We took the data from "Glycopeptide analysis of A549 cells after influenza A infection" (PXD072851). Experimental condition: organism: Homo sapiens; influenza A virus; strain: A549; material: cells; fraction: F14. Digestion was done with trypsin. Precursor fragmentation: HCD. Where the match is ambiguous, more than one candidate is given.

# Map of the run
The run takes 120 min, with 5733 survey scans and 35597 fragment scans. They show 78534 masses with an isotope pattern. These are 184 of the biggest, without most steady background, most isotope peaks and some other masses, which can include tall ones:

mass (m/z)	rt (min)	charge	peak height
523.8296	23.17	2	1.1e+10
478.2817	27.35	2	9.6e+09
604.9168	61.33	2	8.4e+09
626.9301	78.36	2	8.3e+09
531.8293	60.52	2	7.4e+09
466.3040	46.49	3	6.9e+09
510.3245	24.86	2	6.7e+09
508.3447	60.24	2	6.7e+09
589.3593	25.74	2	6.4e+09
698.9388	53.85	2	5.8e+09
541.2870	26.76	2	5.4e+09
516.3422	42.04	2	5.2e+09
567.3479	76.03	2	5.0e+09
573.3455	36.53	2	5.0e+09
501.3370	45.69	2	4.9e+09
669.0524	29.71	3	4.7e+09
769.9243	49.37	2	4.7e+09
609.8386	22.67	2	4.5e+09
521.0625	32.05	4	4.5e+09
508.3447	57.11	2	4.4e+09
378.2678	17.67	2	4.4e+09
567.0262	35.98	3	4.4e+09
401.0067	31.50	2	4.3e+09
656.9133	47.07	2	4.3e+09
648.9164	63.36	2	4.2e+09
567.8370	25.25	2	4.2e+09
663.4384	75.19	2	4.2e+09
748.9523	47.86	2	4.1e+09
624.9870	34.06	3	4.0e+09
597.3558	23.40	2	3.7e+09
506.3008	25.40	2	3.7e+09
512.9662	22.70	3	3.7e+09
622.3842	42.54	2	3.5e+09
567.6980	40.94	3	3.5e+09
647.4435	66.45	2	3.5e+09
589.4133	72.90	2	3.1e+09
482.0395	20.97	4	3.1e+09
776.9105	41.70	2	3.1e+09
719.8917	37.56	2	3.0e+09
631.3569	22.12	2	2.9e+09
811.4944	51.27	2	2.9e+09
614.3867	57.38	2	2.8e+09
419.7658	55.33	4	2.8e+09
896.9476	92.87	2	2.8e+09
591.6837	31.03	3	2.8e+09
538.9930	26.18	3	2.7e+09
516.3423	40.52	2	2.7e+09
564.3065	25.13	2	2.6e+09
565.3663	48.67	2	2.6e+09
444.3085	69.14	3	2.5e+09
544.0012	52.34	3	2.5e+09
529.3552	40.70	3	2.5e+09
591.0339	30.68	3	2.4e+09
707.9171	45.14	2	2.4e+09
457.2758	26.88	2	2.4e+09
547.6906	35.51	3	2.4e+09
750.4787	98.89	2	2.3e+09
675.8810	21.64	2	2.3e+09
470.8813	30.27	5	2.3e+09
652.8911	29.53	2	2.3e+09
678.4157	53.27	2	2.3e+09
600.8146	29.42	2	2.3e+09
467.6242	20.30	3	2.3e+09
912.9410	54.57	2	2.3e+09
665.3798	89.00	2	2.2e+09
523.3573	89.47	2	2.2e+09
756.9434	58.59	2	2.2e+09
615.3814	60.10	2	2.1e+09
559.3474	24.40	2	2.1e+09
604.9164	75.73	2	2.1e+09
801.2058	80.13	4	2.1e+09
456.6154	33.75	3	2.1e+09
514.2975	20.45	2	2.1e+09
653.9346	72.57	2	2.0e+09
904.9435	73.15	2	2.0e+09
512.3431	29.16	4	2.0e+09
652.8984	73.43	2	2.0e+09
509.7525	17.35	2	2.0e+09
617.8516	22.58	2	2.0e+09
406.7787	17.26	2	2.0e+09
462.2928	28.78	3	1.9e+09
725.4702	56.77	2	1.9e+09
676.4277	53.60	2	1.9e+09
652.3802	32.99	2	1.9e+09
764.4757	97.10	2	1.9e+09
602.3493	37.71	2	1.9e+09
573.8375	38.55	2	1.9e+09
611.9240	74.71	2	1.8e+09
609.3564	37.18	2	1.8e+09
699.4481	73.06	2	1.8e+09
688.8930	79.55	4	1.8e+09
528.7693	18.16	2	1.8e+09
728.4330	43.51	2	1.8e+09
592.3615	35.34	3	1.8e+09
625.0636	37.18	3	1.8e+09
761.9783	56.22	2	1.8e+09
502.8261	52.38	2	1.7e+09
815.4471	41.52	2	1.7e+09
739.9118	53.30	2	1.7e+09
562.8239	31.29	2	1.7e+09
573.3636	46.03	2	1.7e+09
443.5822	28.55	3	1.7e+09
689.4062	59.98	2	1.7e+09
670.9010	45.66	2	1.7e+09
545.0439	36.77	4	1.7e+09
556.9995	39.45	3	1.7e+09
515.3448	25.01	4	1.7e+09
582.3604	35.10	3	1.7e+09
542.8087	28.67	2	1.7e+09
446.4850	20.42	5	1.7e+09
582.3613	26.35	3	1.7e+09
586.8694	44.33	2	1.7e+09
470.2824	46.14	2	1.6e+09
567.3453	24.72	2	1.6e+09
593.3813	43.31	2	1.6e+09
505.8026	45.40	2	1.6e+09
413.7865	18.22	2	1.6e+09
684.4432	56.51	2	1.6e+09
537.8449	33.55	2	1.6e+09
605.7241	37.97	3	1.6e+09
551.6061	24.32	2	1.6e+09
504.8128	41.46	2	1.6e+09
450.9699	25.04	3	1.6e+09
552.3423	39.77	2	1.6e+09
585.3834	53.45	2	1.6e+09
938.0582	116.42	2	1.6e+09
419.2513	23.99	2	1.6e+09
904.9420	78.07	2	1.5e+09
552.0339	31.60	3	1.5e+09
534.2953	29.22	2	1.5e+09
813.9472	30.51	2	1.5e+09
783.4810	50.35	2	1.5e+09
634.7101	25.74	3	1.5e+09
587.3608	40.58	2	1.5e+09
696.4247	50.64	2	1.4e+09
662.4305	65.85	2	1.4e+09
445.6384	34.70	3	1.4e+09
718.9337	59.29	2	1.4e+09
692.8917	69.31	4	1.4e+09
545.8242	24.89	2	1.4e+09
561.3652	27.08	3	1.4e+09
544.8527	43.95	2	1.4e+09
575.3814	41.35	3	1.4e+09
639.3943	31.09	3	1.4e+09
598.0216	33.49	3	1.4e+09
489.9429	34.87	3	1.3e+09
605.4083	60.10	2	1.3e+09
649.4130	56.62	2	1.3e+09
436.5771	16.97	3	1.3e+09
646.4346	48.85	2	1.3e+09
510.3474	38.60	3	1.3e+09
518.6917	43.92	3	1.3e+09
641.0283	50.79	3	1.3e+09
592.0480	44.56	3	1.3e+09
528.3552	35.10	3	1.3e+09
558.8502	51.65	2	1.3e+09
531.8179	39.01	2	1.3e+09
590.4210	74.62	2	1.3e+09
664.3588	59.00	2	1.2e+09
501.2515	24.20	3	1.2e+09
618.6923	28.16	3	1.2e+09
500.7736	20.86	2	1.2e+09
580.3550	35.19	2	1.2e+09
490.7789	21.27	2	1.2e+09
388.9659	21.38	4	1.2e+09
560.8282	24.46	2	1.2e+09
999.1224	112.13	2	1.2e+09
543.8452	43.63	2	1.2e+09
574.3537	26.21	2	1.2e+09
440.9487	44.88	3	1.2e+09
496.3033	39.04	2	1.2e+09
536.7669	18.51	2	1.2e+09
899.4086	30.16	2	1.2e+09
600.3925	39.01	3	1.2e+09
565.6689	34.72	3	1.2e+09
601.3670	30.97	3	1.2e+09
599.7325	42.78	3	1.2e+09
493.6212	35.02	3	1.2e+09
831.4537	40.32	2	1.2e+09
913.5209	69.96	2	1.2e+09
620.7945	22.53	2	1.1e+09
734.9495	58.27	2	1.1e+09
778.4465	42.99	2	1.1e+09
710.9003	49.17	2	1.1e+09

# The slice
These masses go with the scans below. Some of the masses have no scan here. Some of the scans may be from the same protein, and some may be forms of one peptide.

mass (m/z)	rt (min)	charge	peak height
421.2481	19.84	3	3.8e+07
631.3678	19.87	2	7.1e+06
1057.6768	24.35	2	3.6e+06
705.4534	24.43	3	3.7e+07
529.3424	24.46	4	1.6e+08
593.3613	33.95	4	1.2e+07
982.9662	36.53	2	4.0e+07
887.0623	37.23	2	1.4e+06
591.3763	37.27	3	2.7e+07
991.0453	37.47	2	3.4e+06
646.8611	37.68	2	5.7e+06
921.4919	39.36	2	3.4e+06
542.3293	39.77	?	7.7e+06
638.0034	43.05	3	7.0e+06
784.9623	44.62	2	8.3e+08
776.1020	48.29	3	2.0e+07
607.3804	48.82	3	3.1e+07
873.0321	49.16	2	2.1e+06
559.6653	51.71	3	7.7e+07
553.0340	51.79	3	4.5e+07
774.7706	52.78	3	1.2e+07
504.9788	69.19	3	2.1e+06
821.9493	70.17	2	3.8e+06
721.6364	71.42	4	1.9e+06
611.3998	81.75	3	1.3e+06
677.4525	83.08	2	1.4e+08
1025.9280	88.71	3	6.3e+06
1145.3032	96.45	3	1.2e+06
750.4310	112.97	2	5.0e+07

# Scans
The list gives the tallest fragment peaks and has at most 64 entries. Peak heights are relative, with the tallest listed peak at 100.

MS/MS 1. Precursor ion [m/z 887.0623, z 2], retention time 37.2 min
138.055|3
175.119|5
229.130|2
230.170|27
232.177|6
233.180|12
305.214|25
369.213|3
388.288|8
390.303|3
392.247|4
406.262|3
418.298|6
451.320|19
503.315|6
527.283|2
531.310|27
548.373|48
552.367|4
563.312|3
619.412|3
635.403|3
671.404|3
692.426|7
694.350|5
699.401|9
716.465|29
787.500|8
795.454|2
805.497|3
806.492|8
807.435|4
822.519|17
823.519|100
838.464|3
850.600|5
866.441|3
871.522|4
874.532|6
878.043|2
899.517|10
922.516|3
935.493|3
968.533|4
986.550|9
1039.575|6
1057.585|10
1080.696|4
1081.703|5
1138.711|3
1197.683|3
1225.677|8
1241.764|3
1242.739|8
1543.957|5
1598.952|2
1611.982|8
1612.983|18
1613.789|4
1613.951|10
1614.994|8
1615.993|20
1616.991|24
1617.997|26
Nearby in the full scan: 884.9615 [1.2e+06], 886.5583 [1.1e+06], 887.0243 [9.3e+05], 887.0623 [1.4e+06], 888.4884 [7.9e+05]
Peak assignments: y1 at 451.320; y3 at 635.403; y4 at 692.426; y6 at 922.516; b1 at 418.298; b2 at 850.600; b4 at 1080.696; a1 at 390.303; prec-NH3^2 at 878.043; tag ion at 305.214; b4 iso1 at 1081.703
Leading candidate: (tmtpro)-LK(tmtpro)TEGPSK(tmtpro) at M+1 (0.60)
Source protein: Zinc finger CCCH domain-containing protein 11A (ZC3H11A, O75152) (or a close relative), if the peptide is right

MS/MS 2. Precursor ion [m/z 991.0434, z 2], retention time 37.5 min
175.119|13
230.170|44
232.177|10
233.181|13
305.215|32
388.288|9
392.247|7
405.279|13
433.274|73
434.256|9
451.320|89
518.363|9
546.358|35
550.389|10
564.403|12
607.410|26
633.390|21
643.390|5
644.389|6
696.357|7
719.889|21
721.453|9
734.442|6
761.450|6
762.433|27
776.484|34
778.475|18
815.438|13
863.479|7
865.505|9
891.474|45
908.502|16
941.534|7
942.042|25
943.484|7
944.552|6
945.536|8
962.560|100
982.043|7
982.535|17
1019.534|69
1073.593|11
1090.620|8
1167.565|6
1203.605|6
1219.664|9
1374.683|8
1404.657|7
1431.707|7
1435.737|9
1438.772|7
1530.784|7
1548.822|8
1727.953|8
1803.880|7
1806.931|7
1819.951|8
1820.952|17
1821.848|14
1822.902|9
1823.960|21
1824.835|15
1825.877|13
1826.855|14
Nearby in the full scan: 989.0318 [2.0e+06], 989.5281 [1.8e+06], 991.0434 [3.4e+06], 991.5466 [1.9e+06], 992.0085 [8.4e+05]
Peak assignments: y1 at 451.320; y2 at 550.389; y3 at 607.410; y4 at 721.453; y5 at 778.475; y6 at 865.505; y7 at 962.560; y8 at 1090.620; y9 at 1219.664; y11 at 1435.737; y12 at 1548.822; b1 at 433.274; b2 at 546.358; b3 at 633.390; b4 at 762.433; b5 at 891.474; b6 at 1019.534; b10 at 1374.683; b11 at 1431.707; b12 at 1530.784; y5-NH3 at 761.450; y7-H2O at 944.552; y7-NH3 at 945.536; y8-NH3 at 1073.593; a1 at 405.279; a2 at 518.363; a4 at 734.442; a5 at 863.479; prec-H2O^2 at 982.043; prec-NH3^2 at 982.535; tag ion at 305.215
Leading candidate: (tmtpro)-QLSEEQPSGNGVK(tmtpro) (0.99)
Source protein: mRNA (2'-O-methyladenosine-N(6)-)-methyltransferase (PCIF1, Q9H4Z3)

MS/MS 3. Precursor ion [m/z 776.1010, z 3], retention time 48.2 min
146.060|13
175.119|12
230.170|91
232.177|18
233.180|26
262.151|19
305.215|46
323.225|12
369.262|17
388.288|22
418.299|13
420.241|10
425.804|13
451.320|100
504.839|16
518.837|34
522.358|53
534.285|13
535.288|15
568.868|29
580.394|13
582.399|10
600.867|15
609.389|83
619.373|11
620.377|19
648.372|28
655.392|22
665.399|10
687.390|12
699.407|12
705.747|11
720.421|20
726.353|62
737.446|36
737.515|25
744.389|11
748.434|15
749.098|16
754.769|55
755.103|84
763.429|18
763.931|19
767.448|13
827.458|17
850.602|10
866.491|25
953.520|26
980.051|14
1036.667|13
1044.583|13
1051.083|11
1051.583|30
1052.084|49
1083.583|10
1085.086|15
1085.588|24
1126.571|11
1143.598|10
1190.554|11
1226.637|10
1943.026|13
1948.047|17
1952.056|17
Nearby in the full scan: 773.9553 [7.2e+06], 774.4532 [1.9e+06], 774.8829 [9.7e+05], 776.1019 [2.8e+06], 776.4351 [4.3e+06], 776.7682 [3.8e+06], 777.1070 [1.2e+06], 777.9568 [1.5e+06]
Peak assignments: y1 at 451.320; y2 at 522.358; y3 at 609.389; y4 at 737.446; y5 at 866.491; y6 at 953.520; y7 at 1143.598; b1 at 737.515; b1^2 at 369.262; b2 at 850.602; b2^2 at 425.804; b4 at 1036.667; b4^2 at 518.837; b6^2 at 687.390; y4-NH3 at 720.421; y7-NH3 at 1126.571; y8-CH4SO at 1226.637; prec-CH4SO^3 at 754.769; tag ion at 305.215; prec-CH4SO^3 iso1 at 755.103
Leading candidate: (tmtpro)-K(tmtpro)LGEM(ox)W(kyn)SEQSAK(tmtpro) (0.90)
Source protein: High mobility group protein B2 (HMGB2, P26583)

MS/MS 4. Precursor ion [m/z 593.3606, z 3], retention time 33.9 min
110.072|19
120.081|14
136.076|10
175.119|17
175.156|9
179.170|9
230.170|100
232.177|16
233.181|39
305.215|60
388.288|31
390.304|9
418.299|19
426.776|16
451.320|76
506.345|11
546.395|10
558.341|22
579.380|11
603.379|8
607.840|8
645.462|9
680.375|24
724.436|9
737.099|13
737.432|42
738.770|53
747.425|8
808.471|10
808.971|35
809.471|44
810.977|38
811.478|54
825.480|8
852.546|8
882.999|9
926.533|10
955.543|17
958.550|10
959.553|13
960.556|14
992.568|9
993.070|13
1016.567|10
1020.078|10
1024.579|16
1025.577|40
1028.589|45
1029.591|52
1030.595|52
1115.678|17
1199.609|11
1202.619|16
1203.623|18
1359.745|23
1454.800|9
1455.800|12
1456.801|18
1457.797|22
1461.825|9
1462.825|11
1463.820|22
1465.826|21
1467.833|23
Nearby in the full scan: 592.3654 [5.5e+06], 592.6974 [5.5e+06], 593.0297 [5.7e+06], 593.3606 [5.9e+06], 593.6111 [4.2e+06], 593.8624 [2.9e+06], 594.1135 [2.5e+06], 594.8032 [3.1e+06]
Peak assignments: y1 at 451.320; y3 at 724.436; y4 at 825.480; y5 at 926.533; b2 at 852.546; b2^2 at 426.776; b5^2 at 607.840; y2-H2O at 546.395; tag ion at 305.215
Leading candidate: (tmtpro)-K(tmtpro)DTTC(cam)IK(tmtpro) (0.85)
Source protein: Zinc finger CCCH domain-containing protein 11A (ZC3H11A, O75152) (or a close relative)

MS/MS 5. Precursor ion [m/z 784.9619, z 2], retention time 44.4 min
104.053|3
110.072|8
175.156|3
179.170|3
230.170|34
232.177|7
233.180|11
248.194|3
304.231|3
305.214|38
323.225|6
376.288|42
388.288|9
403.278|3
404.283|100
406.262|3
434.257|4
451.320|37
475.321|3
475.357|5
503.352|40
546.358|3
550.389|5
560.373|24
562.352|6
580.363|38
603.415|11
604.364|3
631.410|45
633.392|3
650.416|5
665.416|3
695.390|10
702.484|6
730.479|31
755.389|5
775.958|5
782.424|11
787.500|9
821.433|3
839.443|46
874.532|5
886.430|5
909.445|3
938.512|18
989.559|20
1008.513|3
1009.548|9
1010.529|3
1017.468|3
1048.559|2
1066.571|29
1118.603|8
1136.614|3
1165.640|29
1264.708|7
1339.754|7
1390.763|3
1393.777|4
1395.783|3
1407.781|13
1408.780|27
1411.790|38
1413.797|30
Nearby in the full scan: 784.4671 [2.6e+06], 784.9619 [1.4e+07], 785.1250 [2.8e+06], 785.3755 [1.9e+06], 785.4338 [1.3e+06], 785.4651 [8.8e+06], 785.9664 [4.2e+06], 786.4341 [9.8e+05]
Peak assignments: y1 at 451.320; y2 at 580.363; y3 at 695.390; y4 at 782.424; y5 at 839.443; y6 at 938.512; y7 at 1009.548; y8 at 1066.571; y9 at 1165.640; b1 at 404.283; b2 at 503.352; b3 at 560.373; b4 at 631.410; b5 at 730.479; b6 at 787.500; b7 at 874.532; b8 at 989.559; b9 at 1118.603; y2-H2O at 562.352; y5-H2O at 821.433; y8-H2O at 1048.559; a1 at 376.288; a2 at 475.357; a4 at 603.415; a5 at 702.484; prec-H2O^2 at 775.958; tag ion at 305.214
Leading candidate: (tmtpro)-VVGAVGSDEK(tmtpro) (0.99)
Source protein: Prostaglandin reductase 1 (PTGR1, Q14914)

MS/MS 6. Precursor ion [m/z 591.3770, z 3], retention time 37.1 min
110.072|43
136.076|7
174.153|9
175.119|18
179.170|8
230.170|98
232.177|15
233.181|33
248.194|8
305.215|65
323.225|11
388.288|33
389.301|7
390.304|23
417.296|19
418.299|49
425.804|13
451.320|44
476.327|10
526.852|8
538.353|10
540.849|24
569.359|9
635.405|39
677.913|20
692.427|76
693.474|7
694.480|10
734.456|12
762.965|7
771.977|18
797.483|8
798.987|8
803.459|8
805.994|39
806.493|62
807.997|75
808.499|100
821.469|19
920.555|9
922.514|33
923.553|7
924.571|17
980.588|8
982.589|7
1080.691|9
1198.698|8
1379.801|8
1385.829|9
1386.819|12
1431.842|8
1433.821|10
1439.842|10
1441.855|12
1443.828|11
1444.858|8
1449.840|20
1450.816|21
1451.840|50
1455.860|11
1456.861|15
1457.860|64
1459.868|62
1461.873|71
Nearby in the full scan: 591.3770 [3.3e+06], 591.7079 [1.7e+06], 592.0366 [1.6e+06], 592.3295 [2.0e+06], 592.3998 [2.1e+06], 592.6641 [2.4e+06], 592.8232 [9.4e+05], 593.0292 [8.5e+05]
Peak assignments: y1 at 451.320; y2 at 538.353; y3 at 635.405; y4 at 692.427; y5 at 821.469; y6 at 922.514; y7^2 at 677.913; b1 at 418.299; b2^2 at 425.804; b3^2 at 476.327; b4 at 1080.691; b4^2 at 540.849; b5^2 at 569.359; y5-H2O at 803.459; a1 at 390.304; tag ion at 305.215
Leading candidate: (tmtpro)-LK(tmtpro)TEGPSK(tmtpro) (0.99)
Source protein: Zinc finger CCCH domain-containing protein 11A (ZC3H11A, O75152) (or a close relative)

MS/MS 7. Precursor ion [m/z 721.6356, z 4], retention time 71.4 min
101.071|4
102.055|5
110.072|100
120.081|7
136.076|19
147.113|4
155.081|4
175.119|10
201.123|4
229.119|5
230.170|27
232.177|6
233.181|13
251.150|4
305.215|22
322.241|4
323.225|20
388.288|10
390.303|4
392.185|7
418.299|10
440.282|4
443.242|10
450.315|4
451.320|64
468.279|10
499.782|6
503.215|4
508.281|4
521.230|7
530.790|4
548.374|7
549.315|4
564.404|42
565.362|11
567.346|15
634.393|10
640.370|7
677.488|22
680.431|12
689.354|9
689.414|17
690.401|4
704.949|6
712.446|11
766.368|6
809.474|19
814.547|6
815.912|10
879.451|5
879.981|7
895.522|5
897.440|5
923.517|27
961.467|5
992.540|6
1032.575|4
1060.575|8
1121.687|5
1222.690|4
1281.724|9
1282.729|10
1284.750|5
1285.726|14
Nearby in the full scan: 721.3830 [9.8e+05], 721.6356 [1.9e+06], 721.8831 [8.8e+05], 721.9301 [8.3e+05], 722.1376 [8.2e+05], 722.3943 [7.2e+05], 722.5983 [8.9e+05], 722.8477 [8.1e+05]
Peak assignments: none made
Leading candidate: none found

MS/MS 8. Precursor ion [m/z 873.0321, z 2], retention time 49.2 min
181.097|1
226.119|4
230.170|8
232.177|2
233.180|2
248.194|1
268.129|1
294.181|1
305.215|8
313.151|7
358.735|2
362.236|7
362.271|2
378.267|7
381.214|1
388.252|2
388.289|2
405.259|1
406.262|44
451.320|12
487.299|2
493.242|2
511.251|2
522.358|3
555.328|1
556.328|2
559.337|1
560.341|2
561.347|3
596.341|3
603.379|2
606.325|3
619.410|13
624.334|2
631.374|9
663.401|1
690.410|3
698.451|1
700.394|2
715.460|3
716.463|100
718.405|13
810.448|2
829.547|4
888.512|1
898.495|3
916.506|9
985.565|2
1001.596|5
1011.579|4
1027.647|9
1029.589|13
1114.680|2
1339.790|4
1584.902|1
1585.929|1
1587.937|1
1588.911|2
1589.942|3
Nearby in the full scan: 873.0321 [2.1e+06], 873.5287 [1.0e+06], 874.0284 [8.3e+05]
Peak assignments: y1 at 451.320; y2 at 522.358; y3 at 619.410; y4 at 716.463; y5 at 829.547; y7 at 1027.647; y8 at 1114.680; y10 at 1339.790; b1 at 406.262; b3 at 631.374; b4 at 718.405; b6 at 916.506; b7 at 1029.589; y4-H2O at 698.451; b4-H2O at 700.394; b6-H2O at 898.495; b7-H2O at 1011.579; a1 at 378.267; a3 at 603.379; a4 at 690.410; a6 at 888.512; a7 at 1001.596; internal PQ at 226.119; internal PQS at 313.151; internal PQSPT at 511.251; internal PQSPTL at 624.334; tag ion at 305.215
Leading candidate: (tmtpro)-TPQSPTLPPAK(tmtpro) (0.90)
Source protein: Coxsackievirus and adenovirus receptor (CXADR, P78310)

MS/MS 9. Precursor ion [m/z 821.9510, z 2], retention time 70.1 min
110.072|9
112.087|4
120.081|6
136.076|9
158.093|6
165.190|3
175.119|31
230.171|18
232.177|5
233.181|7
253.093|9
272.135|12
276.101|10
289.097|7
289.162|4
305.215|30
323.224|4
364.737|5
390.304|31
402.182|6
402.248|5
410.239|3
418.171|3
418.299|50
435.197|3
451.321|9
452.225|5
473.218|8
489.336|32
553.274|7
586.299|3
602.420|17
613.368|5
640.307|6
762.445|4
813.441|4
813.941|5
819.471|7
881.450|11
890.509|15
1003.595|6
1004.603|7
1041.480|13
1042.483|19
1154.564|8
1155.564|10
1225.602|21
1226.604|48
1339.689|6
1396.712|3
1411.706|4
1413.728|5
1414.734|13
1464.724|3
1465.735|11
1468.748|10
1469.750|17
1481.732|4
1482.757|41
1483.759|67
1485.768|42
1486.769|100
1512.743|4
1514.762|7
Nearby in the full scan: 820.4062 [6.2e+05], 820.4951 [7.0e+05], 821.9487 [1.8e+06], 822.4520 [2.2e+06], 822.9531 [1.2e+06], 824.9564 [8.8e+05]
Peak assignments: y1 at 175.119; y2 at 289.162; y3 at 452.225; y4 at 553.274; y5 at 640.307; y8 at 881.450; y9 at 1041.480; y10 at 1154.564; y11 at 1225.602; b1 at 418.299; b2 at 489.336; b3 at 602.420; b4 at 762.445; b5 at 819.471; b6 at 890.509; b7 at 1003.595; y1-NH3 at 158.093; y2-NH3 at 272.135; y3-NH3 at 435.197; a1 at 390.304; prec-NH3^2 at 813.441; internal C(cam)GA at 289.097; internal AIC(cam)G at 402.182; R-NH3 immonium at 112.087; Y immonium at 136.076; tag ion at 305.215; prec-NH3^2 iso1 at 813.941; b7 iso1 at 1004.603; y10 iso1 at 1155.564
Leading candidate: (tmtpro)-IAIC(cam)GAISTYNR (0.99)
Source protein: Prostaglandin reductase 1 (PTGR1, Q14914)

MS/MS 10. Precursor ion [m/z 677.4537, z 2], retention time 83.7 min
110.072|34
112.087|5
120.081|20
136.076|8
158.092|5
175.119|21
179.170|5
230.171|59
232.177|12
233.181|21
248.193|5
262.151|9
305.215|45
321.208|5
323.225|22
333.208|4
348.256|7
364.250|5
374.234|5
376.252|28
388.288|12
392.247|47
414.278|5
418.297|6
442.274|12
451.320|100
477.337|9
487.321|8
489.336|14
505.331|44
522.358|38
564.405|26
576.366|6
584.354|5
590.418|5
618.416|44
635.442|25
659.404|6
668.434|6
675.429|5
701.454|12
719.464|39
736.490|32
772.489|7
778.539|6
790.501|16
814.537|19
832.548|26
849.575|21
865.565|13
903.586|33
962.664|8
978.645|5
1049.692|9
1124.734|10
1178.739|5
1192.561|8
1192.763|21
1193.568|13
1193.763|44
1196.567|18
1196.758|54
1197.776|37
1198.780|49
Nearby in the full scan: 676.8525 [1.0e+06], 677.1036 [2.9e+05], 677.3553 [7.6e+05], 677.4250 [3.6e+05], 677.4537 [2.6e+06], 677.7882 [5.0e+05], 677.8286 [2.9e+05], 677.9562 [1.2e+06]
Peak assignments: y1 at 451.320; y2 at 522.358; y3 at 635.442; y4 at 736.490; y5 at 849.575; y6 at 962.664; b1 at 392.247; b2 at 505.331; b3 at 618.416; b4 at 719.464; b5 at 832.548; b6 at 903.586; b2-H2O at 487.321; b4-H2O at 701.454; b5-H2O at 814.537; a1 at 364.250; a2 at 477.337; a3 at 590.418; tag ion at 305.215
Leading candidate: (tmtpro)-SILTLAK(tmtpro) (0.99)
Source protein: Serine/threonine-protein kinase SMG1 (SMG1, Q96Q15)

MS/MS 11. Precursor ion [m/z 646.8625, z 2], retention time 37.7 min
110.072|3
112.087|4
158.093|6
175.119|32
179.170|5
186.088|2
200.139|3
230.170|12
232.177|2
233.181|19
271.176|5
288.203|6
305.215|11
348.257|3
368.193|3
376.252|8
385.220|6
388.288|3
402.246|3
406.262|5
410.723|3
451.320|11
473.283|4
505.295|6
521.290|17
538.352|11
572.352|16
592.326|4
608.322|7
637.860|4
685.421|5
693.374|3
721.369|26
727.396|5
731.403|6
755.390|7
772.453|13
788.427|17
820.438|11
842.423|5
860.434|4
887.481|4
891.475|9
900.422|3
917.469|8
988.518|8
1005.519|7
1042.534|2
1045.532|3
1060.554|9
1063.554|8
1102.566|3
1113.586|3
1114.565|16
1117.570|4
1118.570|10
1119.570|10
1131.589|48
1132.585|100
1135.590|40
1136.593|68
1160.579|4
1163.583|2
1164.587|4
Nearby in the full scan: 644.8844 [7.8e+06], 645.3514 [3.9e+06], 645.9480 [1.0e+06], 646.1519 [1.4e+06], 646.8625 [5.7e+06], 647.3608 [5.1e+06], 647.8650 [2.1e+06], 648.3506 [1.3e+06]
Peak assignments: y1 at 175.119; y2 at 288.203; y3 at 402.246; y4 at 473.283; y5 at 572.352; y7 at 788.427; y8 at 917.469; b1 at 376.252; b2 at 505.295; b3 at 592.326; b4 at 721.369; b5 at 820.438; b6 at 891.475; b7 at 1005.519; y1-NH3 at 158.093; y2-NH3 at 271.176; y3-NH3 at 385.220; a1 at 348.257; a4 at 693.374; prec-H2O^2 at 637.860; R-NH3 immonium at 112.087; tag ion at 305.215
Leading candidate: (tmtpro)-AESEVANLR (0.99)
Source protein: Periplakin (PPL, O60437)

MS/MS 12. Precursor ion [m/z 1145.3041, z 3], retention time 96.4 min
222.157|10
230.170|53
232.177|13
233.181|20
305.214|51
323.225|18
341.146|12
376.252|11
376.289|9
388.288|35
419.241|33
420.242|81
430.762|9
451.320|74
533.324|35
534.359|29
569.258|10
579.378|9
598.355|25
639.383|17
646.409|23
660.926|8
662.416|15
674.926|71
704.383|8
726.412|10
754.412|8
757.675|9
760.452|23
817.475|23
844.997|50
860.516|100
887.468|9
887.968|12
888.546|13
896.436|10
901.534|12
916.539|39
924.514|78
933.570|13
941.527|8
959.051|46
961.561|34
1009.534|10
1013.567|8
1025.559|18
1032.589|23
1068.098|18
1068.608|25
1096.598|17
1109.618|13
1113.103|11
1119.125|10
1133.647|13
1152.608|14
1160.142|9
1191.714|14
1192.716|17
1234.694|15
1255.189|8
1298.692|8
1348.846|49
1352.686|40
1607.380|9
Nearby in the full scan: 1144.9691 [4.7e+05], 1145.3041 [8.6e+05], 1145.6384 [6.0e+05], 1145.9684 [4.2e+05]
Peak assignments: y1 at 451.320; y2 at 598.355; y3 at 726.412; y5 at 924.514; y6 at 1025.559; y7 at 1096.598; y9 at 1298.692; b1 at 420.242; b2 at 533.324; b3 at 646.409; b4 at 760.452; b5 at 817.475; b6 at 916.539; b7 at 1348.846; b7^2 at 674.926; b10^2 at 844.997; b11^2 at 901.534; b12^2 at 959.051; b13^2 at 1032.589; b14^2 at 1068.098; b18^2 at 1255.189; y2-CH4SO at 534.359; y3-CH4SO at 662.416; y5-CH4SO at 860.516; y6-CH4SO at 961.561; y8-CH4SO at 1133.647; y9-CH4SO at 1234.694; b15-H2O^2 at 1109.618; b16-H2O^2 at 1160.142; a6 at 888.546; internal PQD at 341.146; internal PQDID at 569.258; tag ion at 305.214; b14^2 iso1 at 1068.608
Leading candidate: (tmtpro)-DLLNGVK(tmtpro)PQDIDFATTATPTQM(ox)K(tmtpro) at M+1 (0.99)
Source protein: CCA tRNA nucleotidyltransferase 1, mitochondrial (TRNT1, Q96Q11)

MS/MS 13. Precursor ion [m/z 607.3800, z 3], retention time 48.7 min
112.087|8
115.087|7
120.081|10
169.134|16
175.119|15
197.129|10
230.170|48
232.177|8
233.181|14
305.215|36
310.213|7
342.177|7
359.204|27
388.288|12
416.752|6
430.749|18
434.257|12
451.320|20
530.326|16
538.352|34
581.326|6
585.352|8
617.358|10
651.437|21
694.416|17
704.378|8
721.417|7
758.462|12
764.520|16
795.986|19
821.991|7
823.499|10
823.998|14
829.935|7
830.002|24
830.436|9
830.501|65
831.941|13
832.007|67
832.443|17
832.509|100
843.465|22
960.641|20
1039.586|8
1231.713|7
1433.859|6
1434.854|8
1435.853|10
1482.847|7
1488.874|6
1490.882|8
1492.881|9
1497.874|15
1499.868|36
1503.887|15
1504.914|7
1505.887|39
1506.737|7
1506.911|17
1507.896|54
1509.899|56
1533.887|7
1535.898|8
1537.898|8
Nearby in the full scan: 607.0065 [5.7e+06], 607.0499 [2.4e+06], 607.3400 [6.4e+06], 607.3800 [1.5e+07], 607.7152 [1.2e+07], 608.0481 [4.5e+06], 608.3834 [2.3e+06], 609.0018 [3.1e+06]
Peak assignments: y1 at 451.320; y2 at 538.352; y3 at 651.437; y4 at 764.520; y6 at 960.641; b2 at 530.326; b3 at 617.358; b5^2 at 430.749; b8^2 at 585.352; b5-NH3 at 843.465; b7-NH3 at 1039.586; R-NH3 immonium at 112.087; tag ion at 305.215
Leading candidate: (tmtpro)-PQSSRPVLLSK(tmtpro) (0.99)
Source protein: WD repeat and FYVE domain-containing protein 1 (WDFY1, Q8IWB7)

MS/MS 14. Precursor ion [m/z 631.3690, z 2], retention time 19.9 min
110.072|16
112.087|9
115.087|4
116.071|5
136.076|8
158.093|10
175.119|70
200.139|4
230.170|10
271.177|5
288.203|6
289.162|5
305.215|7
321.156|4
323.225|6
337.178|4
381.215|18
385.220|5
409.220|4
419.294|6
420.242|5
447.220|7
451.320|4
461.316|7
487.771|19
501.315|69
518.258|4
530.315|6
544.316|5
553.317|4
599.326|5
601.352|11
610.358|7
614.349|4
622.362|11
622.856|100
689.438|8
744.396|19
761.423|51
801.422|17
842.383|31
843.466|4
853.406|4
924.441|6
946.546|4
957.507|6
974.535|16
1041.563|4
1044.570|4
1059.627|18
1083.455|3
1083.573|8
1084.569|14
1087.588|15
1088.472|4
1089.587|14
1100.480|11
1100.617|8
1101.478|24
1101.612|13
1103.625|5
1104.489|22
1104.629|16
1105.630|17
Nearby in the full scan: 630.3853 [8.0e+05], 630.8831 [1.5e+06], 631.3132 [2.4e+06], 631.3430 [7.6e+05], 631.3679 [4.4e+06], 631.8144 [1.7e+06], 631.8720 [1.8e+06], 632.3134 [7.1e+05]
Peak assignments: y1 at 175.119; y2 at 288.203; y4 at 501.315; y7 at 744.396; y8 at 801.422; b1 at 461.316; b5 at 761.423; b5^2 at 381.215; b7 at 974.535; b7^2 at 487.771; b8^2 at 544.316; y1-NH3 at 158.093; y2-NH3 at 271.177; y3-NH3 at 385.220; b6-NH3 at 843.466; b7-NH3 at 957.507; a7 at 946.546; prec-H2O^2 at 622.362; prec-NH3^2 at 622.856; R-NH3 immonium at 112.087; tag ion at 305.215
Leading candidate: (tmtpro)-RGGADVNIR (0.98)
Source protein: U1 small nuclear ribonucleoprotein 70 kDa (SNRNP70, P08621)
Likely interfering peptide: (tmtpro)-DTC(cam)TAAYR (2+, m/z 631.31): y3 at 409.220; y7 at 842.383; b5 at 853.406; b6 at 924.441

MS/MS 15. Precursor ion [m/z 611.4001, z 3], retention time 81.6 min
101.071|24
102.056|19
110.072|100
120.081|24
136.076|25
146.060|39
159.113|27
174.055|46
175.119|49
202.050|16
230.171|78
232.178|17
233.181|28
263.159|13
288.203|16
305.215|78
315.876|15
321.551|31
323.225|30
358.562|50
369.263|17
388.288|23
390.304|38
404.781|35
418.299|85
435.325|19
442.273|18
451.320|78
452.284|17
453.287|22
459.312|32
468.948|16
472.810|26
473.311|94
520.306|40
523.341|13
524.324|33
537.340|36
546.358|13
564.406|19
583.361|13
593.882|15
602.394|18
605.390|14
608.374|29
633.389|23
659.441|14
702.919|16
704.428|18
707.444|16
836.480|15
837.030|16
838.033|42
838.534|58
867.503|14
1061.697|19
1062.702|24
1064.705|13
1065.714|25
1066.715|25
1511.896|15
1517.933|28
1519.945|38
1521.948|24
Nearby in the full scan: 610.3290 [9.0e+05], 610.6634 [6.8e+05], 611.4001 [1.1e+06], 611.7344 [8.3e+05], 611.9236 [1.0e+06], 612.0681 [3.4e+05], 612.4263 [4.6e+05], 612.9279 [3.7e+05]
Peak assignments: y1 at 451.320; b1 at 418.299; b2 at 608.374; b3 at 707.444; b4 at 836.480; a1 at 390.304; prec-H2O^3 at 605.390; E immonium at 102.056; tag ion at 305.215
Leading candidate: (tmtpro)-IW(kyn)VELK(tmtpro)K(tmtpro) (0.40)
Source protein: CCA tRNA nucleotidyltransferase 1, mitochondrial (TRNT1, Q96Q11), if the peptide is right

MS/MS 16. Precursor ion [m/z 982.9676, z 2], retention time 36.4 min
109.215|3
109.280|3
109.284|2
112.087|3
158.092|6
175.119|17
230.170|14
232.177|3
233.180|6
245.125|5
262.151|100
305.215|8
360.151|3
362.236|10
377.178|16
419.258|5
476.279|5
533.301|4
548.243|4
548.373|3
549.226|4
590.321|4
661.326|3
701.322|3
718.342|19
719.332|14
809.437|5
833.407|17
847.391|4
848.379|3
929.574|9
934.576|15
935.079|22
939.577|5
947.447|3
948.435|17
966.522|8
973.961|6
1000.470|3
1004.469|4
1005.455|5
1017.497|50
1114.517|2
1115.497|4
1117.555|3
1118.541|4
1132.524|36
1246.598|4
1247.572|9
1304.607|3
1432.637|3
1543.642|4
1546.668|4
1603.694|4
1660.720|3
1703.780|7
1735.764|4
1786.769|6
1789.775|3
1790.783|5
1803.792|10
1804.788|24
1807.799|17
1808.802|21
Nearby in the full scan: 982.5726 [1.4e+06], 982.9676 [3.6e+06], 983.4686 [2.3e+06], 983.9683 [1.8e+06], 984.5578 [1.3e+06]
Peak assignments: y1 at 175.119; y2 at 262.151; y3 at 377.178; y5 at 548.243; y6 at 661.326; y7 at 718.342; y8 at 847.391; y10 at 1017.497; y11 at 1132.524; y14 at 1432.637; y16 at 1546.668; y17 at 1603.694; b1 at 362.236; b2 at 419.258; b3 at 476.279; b4 at 533.301; b5 at 590.321; b7 at 833.407; b8 at 948.435; b9 at 1005.455; b10 at 1118.541; b11 at 1247.572; b12 at 1304.607; b16 at 1703.780; y1-NH3 at 158.092; y2-NH3 at 245.125; y3-NH3 at 360.151; y7-NH3 at 701.322; y10-NH3 at 1000.470; y11-H2O at 1114.517; y11-NH3 at 1115.497; prec-H2O^2 at 973.961; R-NH3 immonium at 112.087; tag ion at 305.215
Leading candidate: (tmtpro)-GGGGGQDN(deam)GLEGLGNDSR (0.99)
Source protein: U1 small nuclear ribonucleoprotein 70 kDa (SNRNP70, P08621)

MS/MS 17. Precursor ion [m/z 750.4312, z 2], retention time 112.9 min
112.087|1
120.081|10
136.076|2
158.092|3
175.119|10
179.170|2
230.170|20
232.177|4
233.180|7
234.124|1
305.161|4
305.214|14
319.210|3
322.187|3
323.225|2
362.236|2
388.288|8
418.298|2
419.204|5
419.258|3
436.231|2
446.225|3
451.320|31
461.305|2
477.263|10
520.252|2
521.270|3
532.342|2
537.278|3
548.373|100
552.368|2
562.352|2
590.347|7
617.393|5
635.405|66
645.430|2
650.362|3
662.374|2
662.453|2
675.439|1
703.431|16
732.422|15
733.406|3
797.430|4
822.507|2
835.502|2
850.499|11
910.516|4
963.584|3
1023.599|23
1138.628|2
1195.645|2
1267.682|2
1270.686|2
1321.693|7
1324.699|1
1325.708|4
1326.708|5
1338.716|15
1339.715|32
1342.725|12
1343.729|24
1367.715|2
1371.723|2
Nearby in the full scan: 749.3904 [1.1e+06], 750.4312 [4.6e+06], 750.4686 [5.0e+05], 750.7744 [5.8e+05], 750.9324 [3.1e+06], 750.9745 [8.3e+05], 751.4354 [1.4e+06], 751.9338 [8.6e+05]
Peak assignments: y1 at 175.119; y2 at 322.187; y3 at 436.231; y4 at 537.278; y5 at 650.362; y6 at 797.430; y7 at 910.516; y8 at 1023.599; y9 at 1138.628; b1 at 362.236; b2 at 477.263; b3 at 590.347; b4 at 703.431; b5 at 850.499; b6 at 963.584; y1-NH3 at 158.092; y2-NH3 at 305.161; y3-NH3 at 419.204; y4-NH3 at 520.252; a3 at 562.352; a4 at 675.439; a5 at 822.507; R-NH3 immonium at 112.087; F immonium at 120.081; tag ion at 305.214
Leading candidate: (tmtpro)-GDLLFLTNFR (0.99)
Source protein: Signal peptidase complex catalytic subunit SEC11C (SEC11C, Q9BY50)

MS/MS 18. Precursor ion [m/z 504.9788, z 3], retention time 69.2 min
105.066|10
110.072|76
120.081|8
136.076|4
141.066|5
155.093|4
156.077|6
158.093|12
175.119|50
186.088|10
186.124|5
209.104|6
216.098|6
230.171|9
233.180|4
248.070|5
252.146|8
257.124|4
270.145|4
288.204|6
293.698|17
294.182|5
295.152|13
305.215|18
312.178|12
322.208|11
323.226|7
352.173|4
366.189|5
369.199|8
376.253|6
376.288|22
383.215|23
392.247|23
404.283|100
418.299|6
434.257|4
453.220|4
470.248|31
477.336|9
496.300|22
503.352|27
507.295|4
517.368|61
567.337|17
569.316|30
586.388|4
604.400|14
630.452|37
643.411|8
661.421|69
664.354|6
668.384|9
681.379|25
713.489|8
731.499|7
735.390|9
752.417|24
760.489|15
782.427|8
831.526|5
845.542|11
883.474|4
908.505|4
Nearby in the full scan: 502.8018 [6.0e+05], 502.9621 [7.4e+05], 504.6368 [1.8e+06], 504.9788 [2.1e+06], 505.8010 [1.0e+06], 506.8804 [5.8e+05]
Peak assignments: y1 at 175.119; y2 at 312.178; y3 at 369.199; y4 at 470.248; y5 at 569.316; y6 at 668.384; y7 at 782.427; y8 at 883.474; b1 at 404.283; b2 at 517.368; b3 at 630.452; b4 at 731.499; b5 at 845.542; y1-NH3 at 158.093; y2-NH3 at 295.152; y3-NH3 at 352.173; y4-NH3 at 453.220; b4-H2O at 713.489; a1 at 376.288; internal TN at 216.098; H immonium at 110.072; tag ion at 305.215
Leading candidate: (tmtpro)-VLLTNVVTGHR (0.99)
Source protein: DDB1- and CUL4-associated factor 4 (DCAF4, Q8WV16)

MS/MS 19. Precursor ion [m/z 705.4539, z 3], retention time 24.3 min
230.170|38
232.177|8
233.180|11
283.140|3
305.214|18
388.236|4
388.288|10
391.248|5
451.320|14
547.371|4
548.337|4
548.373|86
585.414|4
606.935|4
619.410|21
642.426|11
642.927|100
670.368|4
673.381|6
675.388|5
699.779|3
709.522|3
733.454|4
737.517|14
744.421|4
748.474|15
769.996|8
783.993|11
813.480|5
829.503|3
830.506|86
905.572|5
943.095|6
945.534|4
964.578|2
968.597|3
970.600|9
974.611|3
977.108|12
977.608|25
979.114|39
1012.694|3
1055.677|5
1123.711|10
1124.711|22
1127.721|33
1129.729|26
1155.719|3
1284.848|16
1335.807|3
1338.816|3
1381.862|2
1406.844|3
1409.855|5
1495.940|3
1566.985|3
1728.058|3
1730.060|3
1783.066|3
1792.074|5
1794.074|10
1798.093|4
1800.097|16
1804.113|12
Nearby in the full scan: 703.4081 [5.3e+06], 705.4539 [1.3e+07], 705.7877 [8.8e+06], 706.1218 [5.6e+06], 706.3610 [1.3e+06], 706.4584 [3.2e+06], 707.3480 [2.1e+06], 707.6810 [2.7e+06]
Peak assignments: y1 at 451.320; y2 at 548.373; y3 at 619.410; y4 at 733.454; y5 at 830.506; y6 at 945.534; b1 at 737.517; b2^2 at 585.414; b3 at 1284.848; b3^2 at 642.927; b5 at 1495.940; b5^2 at 748.474; b6 at 1566.985; b6^2 at 783.993; y5-NH3 at 813.480; a1 at 709.522; prec-NH3^3 at 699.779; internal PNA at 283.140; internal K(tmtpro)D at 548.337; tag ion at 305.214
Leading candidate: (tmtpro)-K(tmtpro)K(tmtpro)DPNAPK(tmtpro) (0.99)
Source protein: High mobility group protein B2 (HMGB2, P26583) (or a close relative)

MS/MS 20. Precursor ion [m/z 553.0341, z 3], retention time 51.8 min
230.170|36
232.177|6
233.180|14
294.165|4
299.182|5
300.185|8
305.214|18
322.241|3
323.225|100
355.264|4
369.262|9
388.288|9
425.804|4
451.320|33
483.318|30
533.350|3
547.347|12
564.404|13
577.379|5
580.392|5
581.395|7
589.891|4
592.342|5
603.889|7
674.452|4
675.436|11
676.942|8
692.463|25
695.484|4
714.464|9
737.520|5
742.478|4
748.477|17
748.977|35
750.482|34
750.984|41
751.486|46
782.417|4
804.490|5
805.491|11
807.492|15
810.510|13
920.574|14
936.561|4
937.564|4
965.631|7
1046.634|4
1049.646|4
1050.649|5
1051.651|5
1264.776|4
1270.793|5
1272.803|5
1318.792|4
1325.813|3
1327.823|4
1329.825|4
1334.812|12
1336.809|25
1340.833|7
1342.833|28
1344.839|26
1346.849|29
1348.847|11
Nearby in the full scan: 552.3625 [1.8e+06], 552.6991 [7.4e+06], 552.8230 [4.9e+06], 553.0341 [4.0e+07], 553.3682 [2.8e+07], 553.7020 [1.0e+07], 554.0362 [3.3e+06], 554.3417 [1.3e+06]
Peak assignments: y1 at 451.320; y4 at 692.463; y5 at 807.492; y6 at 920.574; b1 at 737.520; b1^2 at 369.262; b2^2 at 425.804; b3 at 965.631; b3^2 at 483.318; b6^2 at 603.889; y4-H2O at 674.452; y4-NH3 at 675.436; tag ion at 305.214
Leading candidate: (tmtpro)-K(tmtpro)LDGLAK(tmtpro) (0.60); or (tmtpro)-K(tmtpro)LDGALK(tmtpro) (0.25)
These differ by one swap of neighbours.
Source protein: Coiled-coil domain-containing protein 136 (CCDC136, Q96JN2) (or a close relative), if the peptide is right

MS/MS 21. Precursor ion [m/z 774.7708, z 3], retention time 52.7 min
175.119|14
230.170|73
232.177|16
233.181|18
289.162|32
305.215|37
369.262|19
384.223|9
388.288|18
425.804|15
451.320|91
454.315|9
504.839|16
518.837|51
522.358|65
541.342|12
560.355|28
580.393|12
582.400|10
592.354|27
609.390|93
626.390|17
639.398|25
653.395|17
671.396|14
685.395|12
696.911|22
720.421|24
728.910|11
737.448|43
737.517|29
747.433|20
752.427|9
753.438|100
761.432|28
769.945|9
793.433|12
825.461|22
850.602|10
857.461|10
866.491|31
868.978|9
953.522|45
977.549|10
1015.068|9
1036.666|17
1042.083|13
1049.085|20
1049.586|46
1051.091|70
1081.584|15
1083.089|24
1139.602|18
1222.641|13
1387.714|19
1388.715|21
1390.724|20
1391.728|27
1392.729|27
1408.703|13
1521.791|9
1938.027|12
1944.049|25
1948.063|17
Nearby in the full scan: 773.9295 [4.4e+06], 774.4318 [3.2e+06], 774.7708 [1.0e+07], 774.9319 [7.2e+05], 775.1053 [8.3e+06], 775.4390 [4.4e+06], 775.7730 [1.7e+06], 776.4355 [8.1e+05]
Relative to scan 3, the neutral mass is about 3.99 Da lighter. Recurring here: scan 3's b4, b4^2, y1, y2, y3, y4, y5 and y6. Shifted by that mass, divided by the ion's charge: scan 3's b6^2 to 685.395, y7 to 1139.602.
Peak assignments: y1 at 451.320; y2 at 522.358; y3 at 609.390; y4 at 737.448; y5 at 866.491; y6 at 953.522; y7 at 1139.602; b1 at 737.517; b1^2 at 369.262; b2 at 850.602; b2^2 at 425.804; b3^2 at 454.315; b4 at 1036.666; b4^2 at 518.837; b5^2 at 592.354; b6^2 at 685.395; b7^2 at 728.910; b8^2 at 793.433; b9^2 at 857.461; y4-NH3 at 720.421; y8-CH4SO at 1222.641; y10-CH4SO at 1408.703; y11-CH4SO at 1521.791; prec-CH4SO^3 at 753.438; tag ion at 305.215
Leading candidate: (tmtpro)-K(tmtpro)LGEM(ox)WSEQSAK(tmtpro) (0.99)
Source protein: High mobility group protein B2 (HMGB2, P26583)

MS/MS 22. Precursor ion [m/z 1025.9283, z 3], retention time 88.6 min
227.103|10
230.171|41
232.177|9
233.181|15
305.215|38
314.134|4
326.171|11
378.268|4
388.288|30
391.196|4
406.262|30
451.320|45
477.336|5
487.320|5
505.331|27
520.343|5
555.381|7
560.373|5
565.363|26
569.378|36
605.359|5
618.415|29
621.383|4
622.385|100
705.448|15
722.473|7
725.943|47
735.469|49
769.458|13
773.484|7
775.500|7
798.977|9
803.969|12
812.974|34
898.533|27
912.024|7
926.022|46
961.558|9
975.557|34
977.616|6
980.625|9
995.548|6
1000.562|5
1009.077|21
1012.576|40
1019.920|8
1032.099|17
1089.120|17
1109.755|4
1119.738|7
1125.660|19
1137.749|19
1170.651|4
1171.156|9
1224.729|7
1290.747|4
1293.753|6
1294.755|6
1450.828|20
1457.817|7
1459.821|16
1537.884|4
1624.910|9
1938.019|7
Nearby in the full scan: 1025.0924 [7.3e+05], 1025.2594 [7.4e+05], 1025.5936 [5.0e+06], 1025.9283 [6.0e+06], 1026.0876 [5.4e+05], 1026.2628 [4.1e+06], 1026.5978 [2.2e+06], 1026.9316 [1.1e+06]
Peak assignments: y1 at 451.320; y2 at 565.363; y3 at 622.385; y4 at 735.469; y5 at 898.533; y6 at 1012.576; y7 at 1125.660; y8 at 1224.729; y10 at 1450.828; y15 at 1938.019; b1 at 406.262; b2 at 505.331; b3 at 618.415; b4 at 705.448; b5 at 1137.749; b5^2 at 569.378; b8^2 at 725.943; b9^2 at 769.458; b10^2 at 812.974; b12^2 at 926.022; b13^2 at 975.557; b14^2 at 1032.099; b15^2 at 1089.120; b16^2 at 1170.651; y3-NH3 at 605.359; y6-NH3 at 995.548; b2-H2O at 487.320; b5-H2O at 1119.738; b5-H2O^2 at 560.373; b10-H2O^2 at 803.969; a1 at 378.268; a2 at 477.336; a5 at 1109.755; prec-NH3^3 at 1019.920; prec^2 at 1537.884; internal PE at 227.103; internal PTD at 314.134; internal PEV at 326.171; internal INY at 391.196; internal SK(tmtpro) at 520.343; tag ion at 305.215; b16^2 iso1 at 1171.156
Leading candidate: (tmtpro)-TVLSK(tmtpro)PTDSSPEVINYLGNK(tmtpro) at M+1 (0.99)
Source protein: Serine/threonine-protein kinase SMG1 (SMG1, Q96Q15)

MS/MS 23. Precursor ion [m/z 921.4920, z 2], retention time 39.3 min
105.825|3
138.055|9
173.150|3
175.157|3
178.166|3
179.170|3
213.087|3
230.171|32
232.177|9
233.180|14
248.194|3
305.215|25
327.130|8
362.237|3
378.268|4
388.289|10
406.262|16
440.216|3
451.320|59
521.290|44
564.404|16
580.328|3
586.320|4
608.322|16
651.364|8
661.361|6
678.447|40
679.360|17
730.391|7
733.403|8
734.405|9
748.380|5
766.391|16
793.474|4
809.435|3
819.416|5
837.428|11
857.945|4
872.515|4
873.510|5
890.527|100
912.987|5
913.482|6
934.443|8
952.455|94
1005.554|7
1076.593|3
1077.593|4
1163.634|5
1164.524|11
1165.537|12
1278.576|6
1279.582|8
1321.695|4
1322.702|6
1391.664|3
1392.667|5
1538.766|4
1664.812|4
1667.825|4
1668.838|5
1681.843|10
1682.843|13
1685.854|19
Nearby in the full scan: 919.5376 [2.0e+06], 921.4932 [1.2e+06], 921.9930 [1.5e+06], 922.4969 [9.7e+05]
Peak assignments: y1 at 451.320; y2 at 564.404; y3 at 678.447; y4 at 793.474; y5 at 890.527; y6 at 1005.554; y7 at 1076.593; y8 at 1163.634; y10 at 1321.695; b1 at 406.262; b2 at 521.290; b3 at 608.322; b4 at 679.360; b5 at 766.391; b6 at 837.428; b7 at 952.455; b9 at 1164.524; b10 at 1278.576; b11 at 1391.664; y5-H2O at 872.515; b5-H2O at 748.380; b6-H2O at 819.416; b7-H2O at 934.443; a1 at 378.268; a3 at 580.328; a4 at 651.364; a6 at 809.435; internal DP at 213.087; internal PDN at 327.130; internal PDNL at 440.216; tag ion at 305.215; y7 iso1 at 1077.593; b9 iso1 at 1165.537; b10 iso1 at 1279.582; y10 iso1 at 1322.702
Leading candidate: (tmtpro)-TDSASADPDNLK(tmtpro) (0.99)
Source protein: Serine/threonine-protein kinase SMG1 (SMG1, Q96Q15)

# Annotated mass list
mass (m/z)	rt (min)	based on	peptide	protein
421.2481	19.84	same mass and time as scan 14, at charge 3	(tmtpro)-RGGADVNIR	SNRNP70
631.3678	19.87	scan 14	(tmtpro)-RGGADVNIR	SNRNP70
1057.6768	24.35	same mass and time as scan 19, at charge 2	(tmtpro)-K(tmtpro)K(tmtpro)DPNAPK(tmtpro)	HMGB2 (or a close relative)
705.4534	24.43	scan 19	(tmtpro)-K(tmtpro)K(tmtpro)DPNAPK(tmtpro)	HMGB2 (or a close relative)
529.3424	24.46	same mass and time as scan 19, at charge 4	(tmtpro)-K(tmtpro)K(tmtpro)DPNAPK(tmtpro)	HMGB2 (or a close relative)
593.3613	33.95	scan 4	(tmtpro)-K(tmtpro)DTTC(cam)IK(tmtpro)	ZC3H11A (or a close relative)
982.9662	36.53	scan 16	(tmtpro)-GGGGGQDN(deam)GLEGLGNDSR	SNRNP70
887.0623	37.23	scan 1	(tmtpro)-LK(tmtpro)TEGPSK(tmtpro) at M+1 (uncertain)	ZC3H11A (or a close relative), if the peptide is right
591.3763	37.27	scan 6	(tmtpro)-LK(tmtpro)TEGPSK(tmtpro)	ZC3H11A (or a close relative)
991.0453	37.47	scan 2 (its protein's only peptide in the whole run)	(tmtpro)-QLSEEQPSGNGVK(tmtpro)	PCIF1 (rests on one peptide)
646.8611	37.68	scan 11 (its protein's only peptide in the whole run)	(tmtpro)-AESEVANLR	PPL (rests on one peptide)
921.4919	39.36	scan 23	(tmtpro)-TDSASADPDNLK(tmtpro)	SMG1
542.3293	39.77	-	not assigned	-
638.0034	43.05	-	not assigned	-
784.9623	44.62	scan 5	(tmtpro)-VVGAVGSDEK(tmtpro)	PTGR1
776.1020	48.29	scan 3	(tmtpro)-K(tmtpro)LGEM(ox)W(kyn)SEQSAK(tmtpro)	HMGB2
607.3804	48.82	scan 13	(tmtpro)-PQSSRPVLLSK(tmtpro)	WDFY1
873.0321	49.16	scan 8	(tmtpro)-TPQSPTLPPAK(tmtpro)	CXADR
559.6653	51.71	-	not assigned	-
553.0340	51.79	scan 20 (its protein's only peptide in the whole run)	(tmtpro)-K(tmtpro)LDGLAK(tmtpro) (uncertain)	CCDC136 (or a close relative), if the peptide is right (rests on one peptide)
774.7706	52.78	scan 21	(tmtpro)-K(tmtpro)LGEM(ox)WSEQSAK(tmtpro)	HMGB2
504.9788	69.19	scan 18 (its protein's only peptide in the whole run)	(tmtpro)-VLLTNVVTGHR	DCAF4 (rests on one peptide)
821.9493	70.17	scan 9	(tmtpro)-IAIC(cam)GAISTYNR	PTGR1
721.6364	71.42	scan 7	not assigned	-
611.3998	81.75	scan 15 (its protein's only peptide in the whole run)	(tmtpro)-IW(kyn)VELK(tmtpro)K(tmtpro) (only a guess)	TRNT1, if the peptide is right (rests on one peptide)
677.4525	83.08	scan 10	(tmtpro)-SILTLAK(tmtpro)	SMG1
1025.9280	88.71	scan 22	(tmtpro)-TVLSK(tmtpro)PTDSSPEVINYLGNK(tmtpro) at M+1	SMG1
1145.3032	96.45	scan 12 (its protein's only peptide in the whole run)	(tmtpro)-DLLNGVK(tmtpro)PQDIDFATTATPTQM(ox)K(tmtpro) at M+1	TRNT1 (rests on one peptide)
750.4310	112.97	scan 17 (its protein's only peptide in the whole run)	(tmtpro)-GDLLFLTNFR	SEC11C (rests on one peptide)

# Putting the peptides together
- Scans 3, 19 and 21: 2 peptides of High mobility group protein B2 (HMGB2, P26583). These scans cover residues 89-96 and 128-139 of its 209 residues. 1 of the peptides could also come from a close relative.
- Scans 4 and 6: 2 peptides of Zinc finger CCCH domain-containing protein 11A (ZC3H11A, O75152). These scans cover residues 380-387 and 427-433 of its 810 residues. Each could also come from a close relative. Scan 1 may belong here too.
- Scans 5 and 9: 2 peptides of Prostaglandin reductase 1 (PTGR1, Q14914). These scans cover residues 169-178 and 236-247 of its 329 residues.
- Scans 10, 22 and 23: 3 peptides of Serine/threonine-protein kinase SMG1 (SMG1, Q96Q15). These scans cover residues 32-43, 1170-1189 and 1524-1530 of its 3661 residues.
- Scans 14 and 16: 2 peptides of U1 small nuclear ribonucleoprotein 70 kDa (SNRNP70, P08621). These scans cover residues 201-209 and 394-411 of its 437 residues.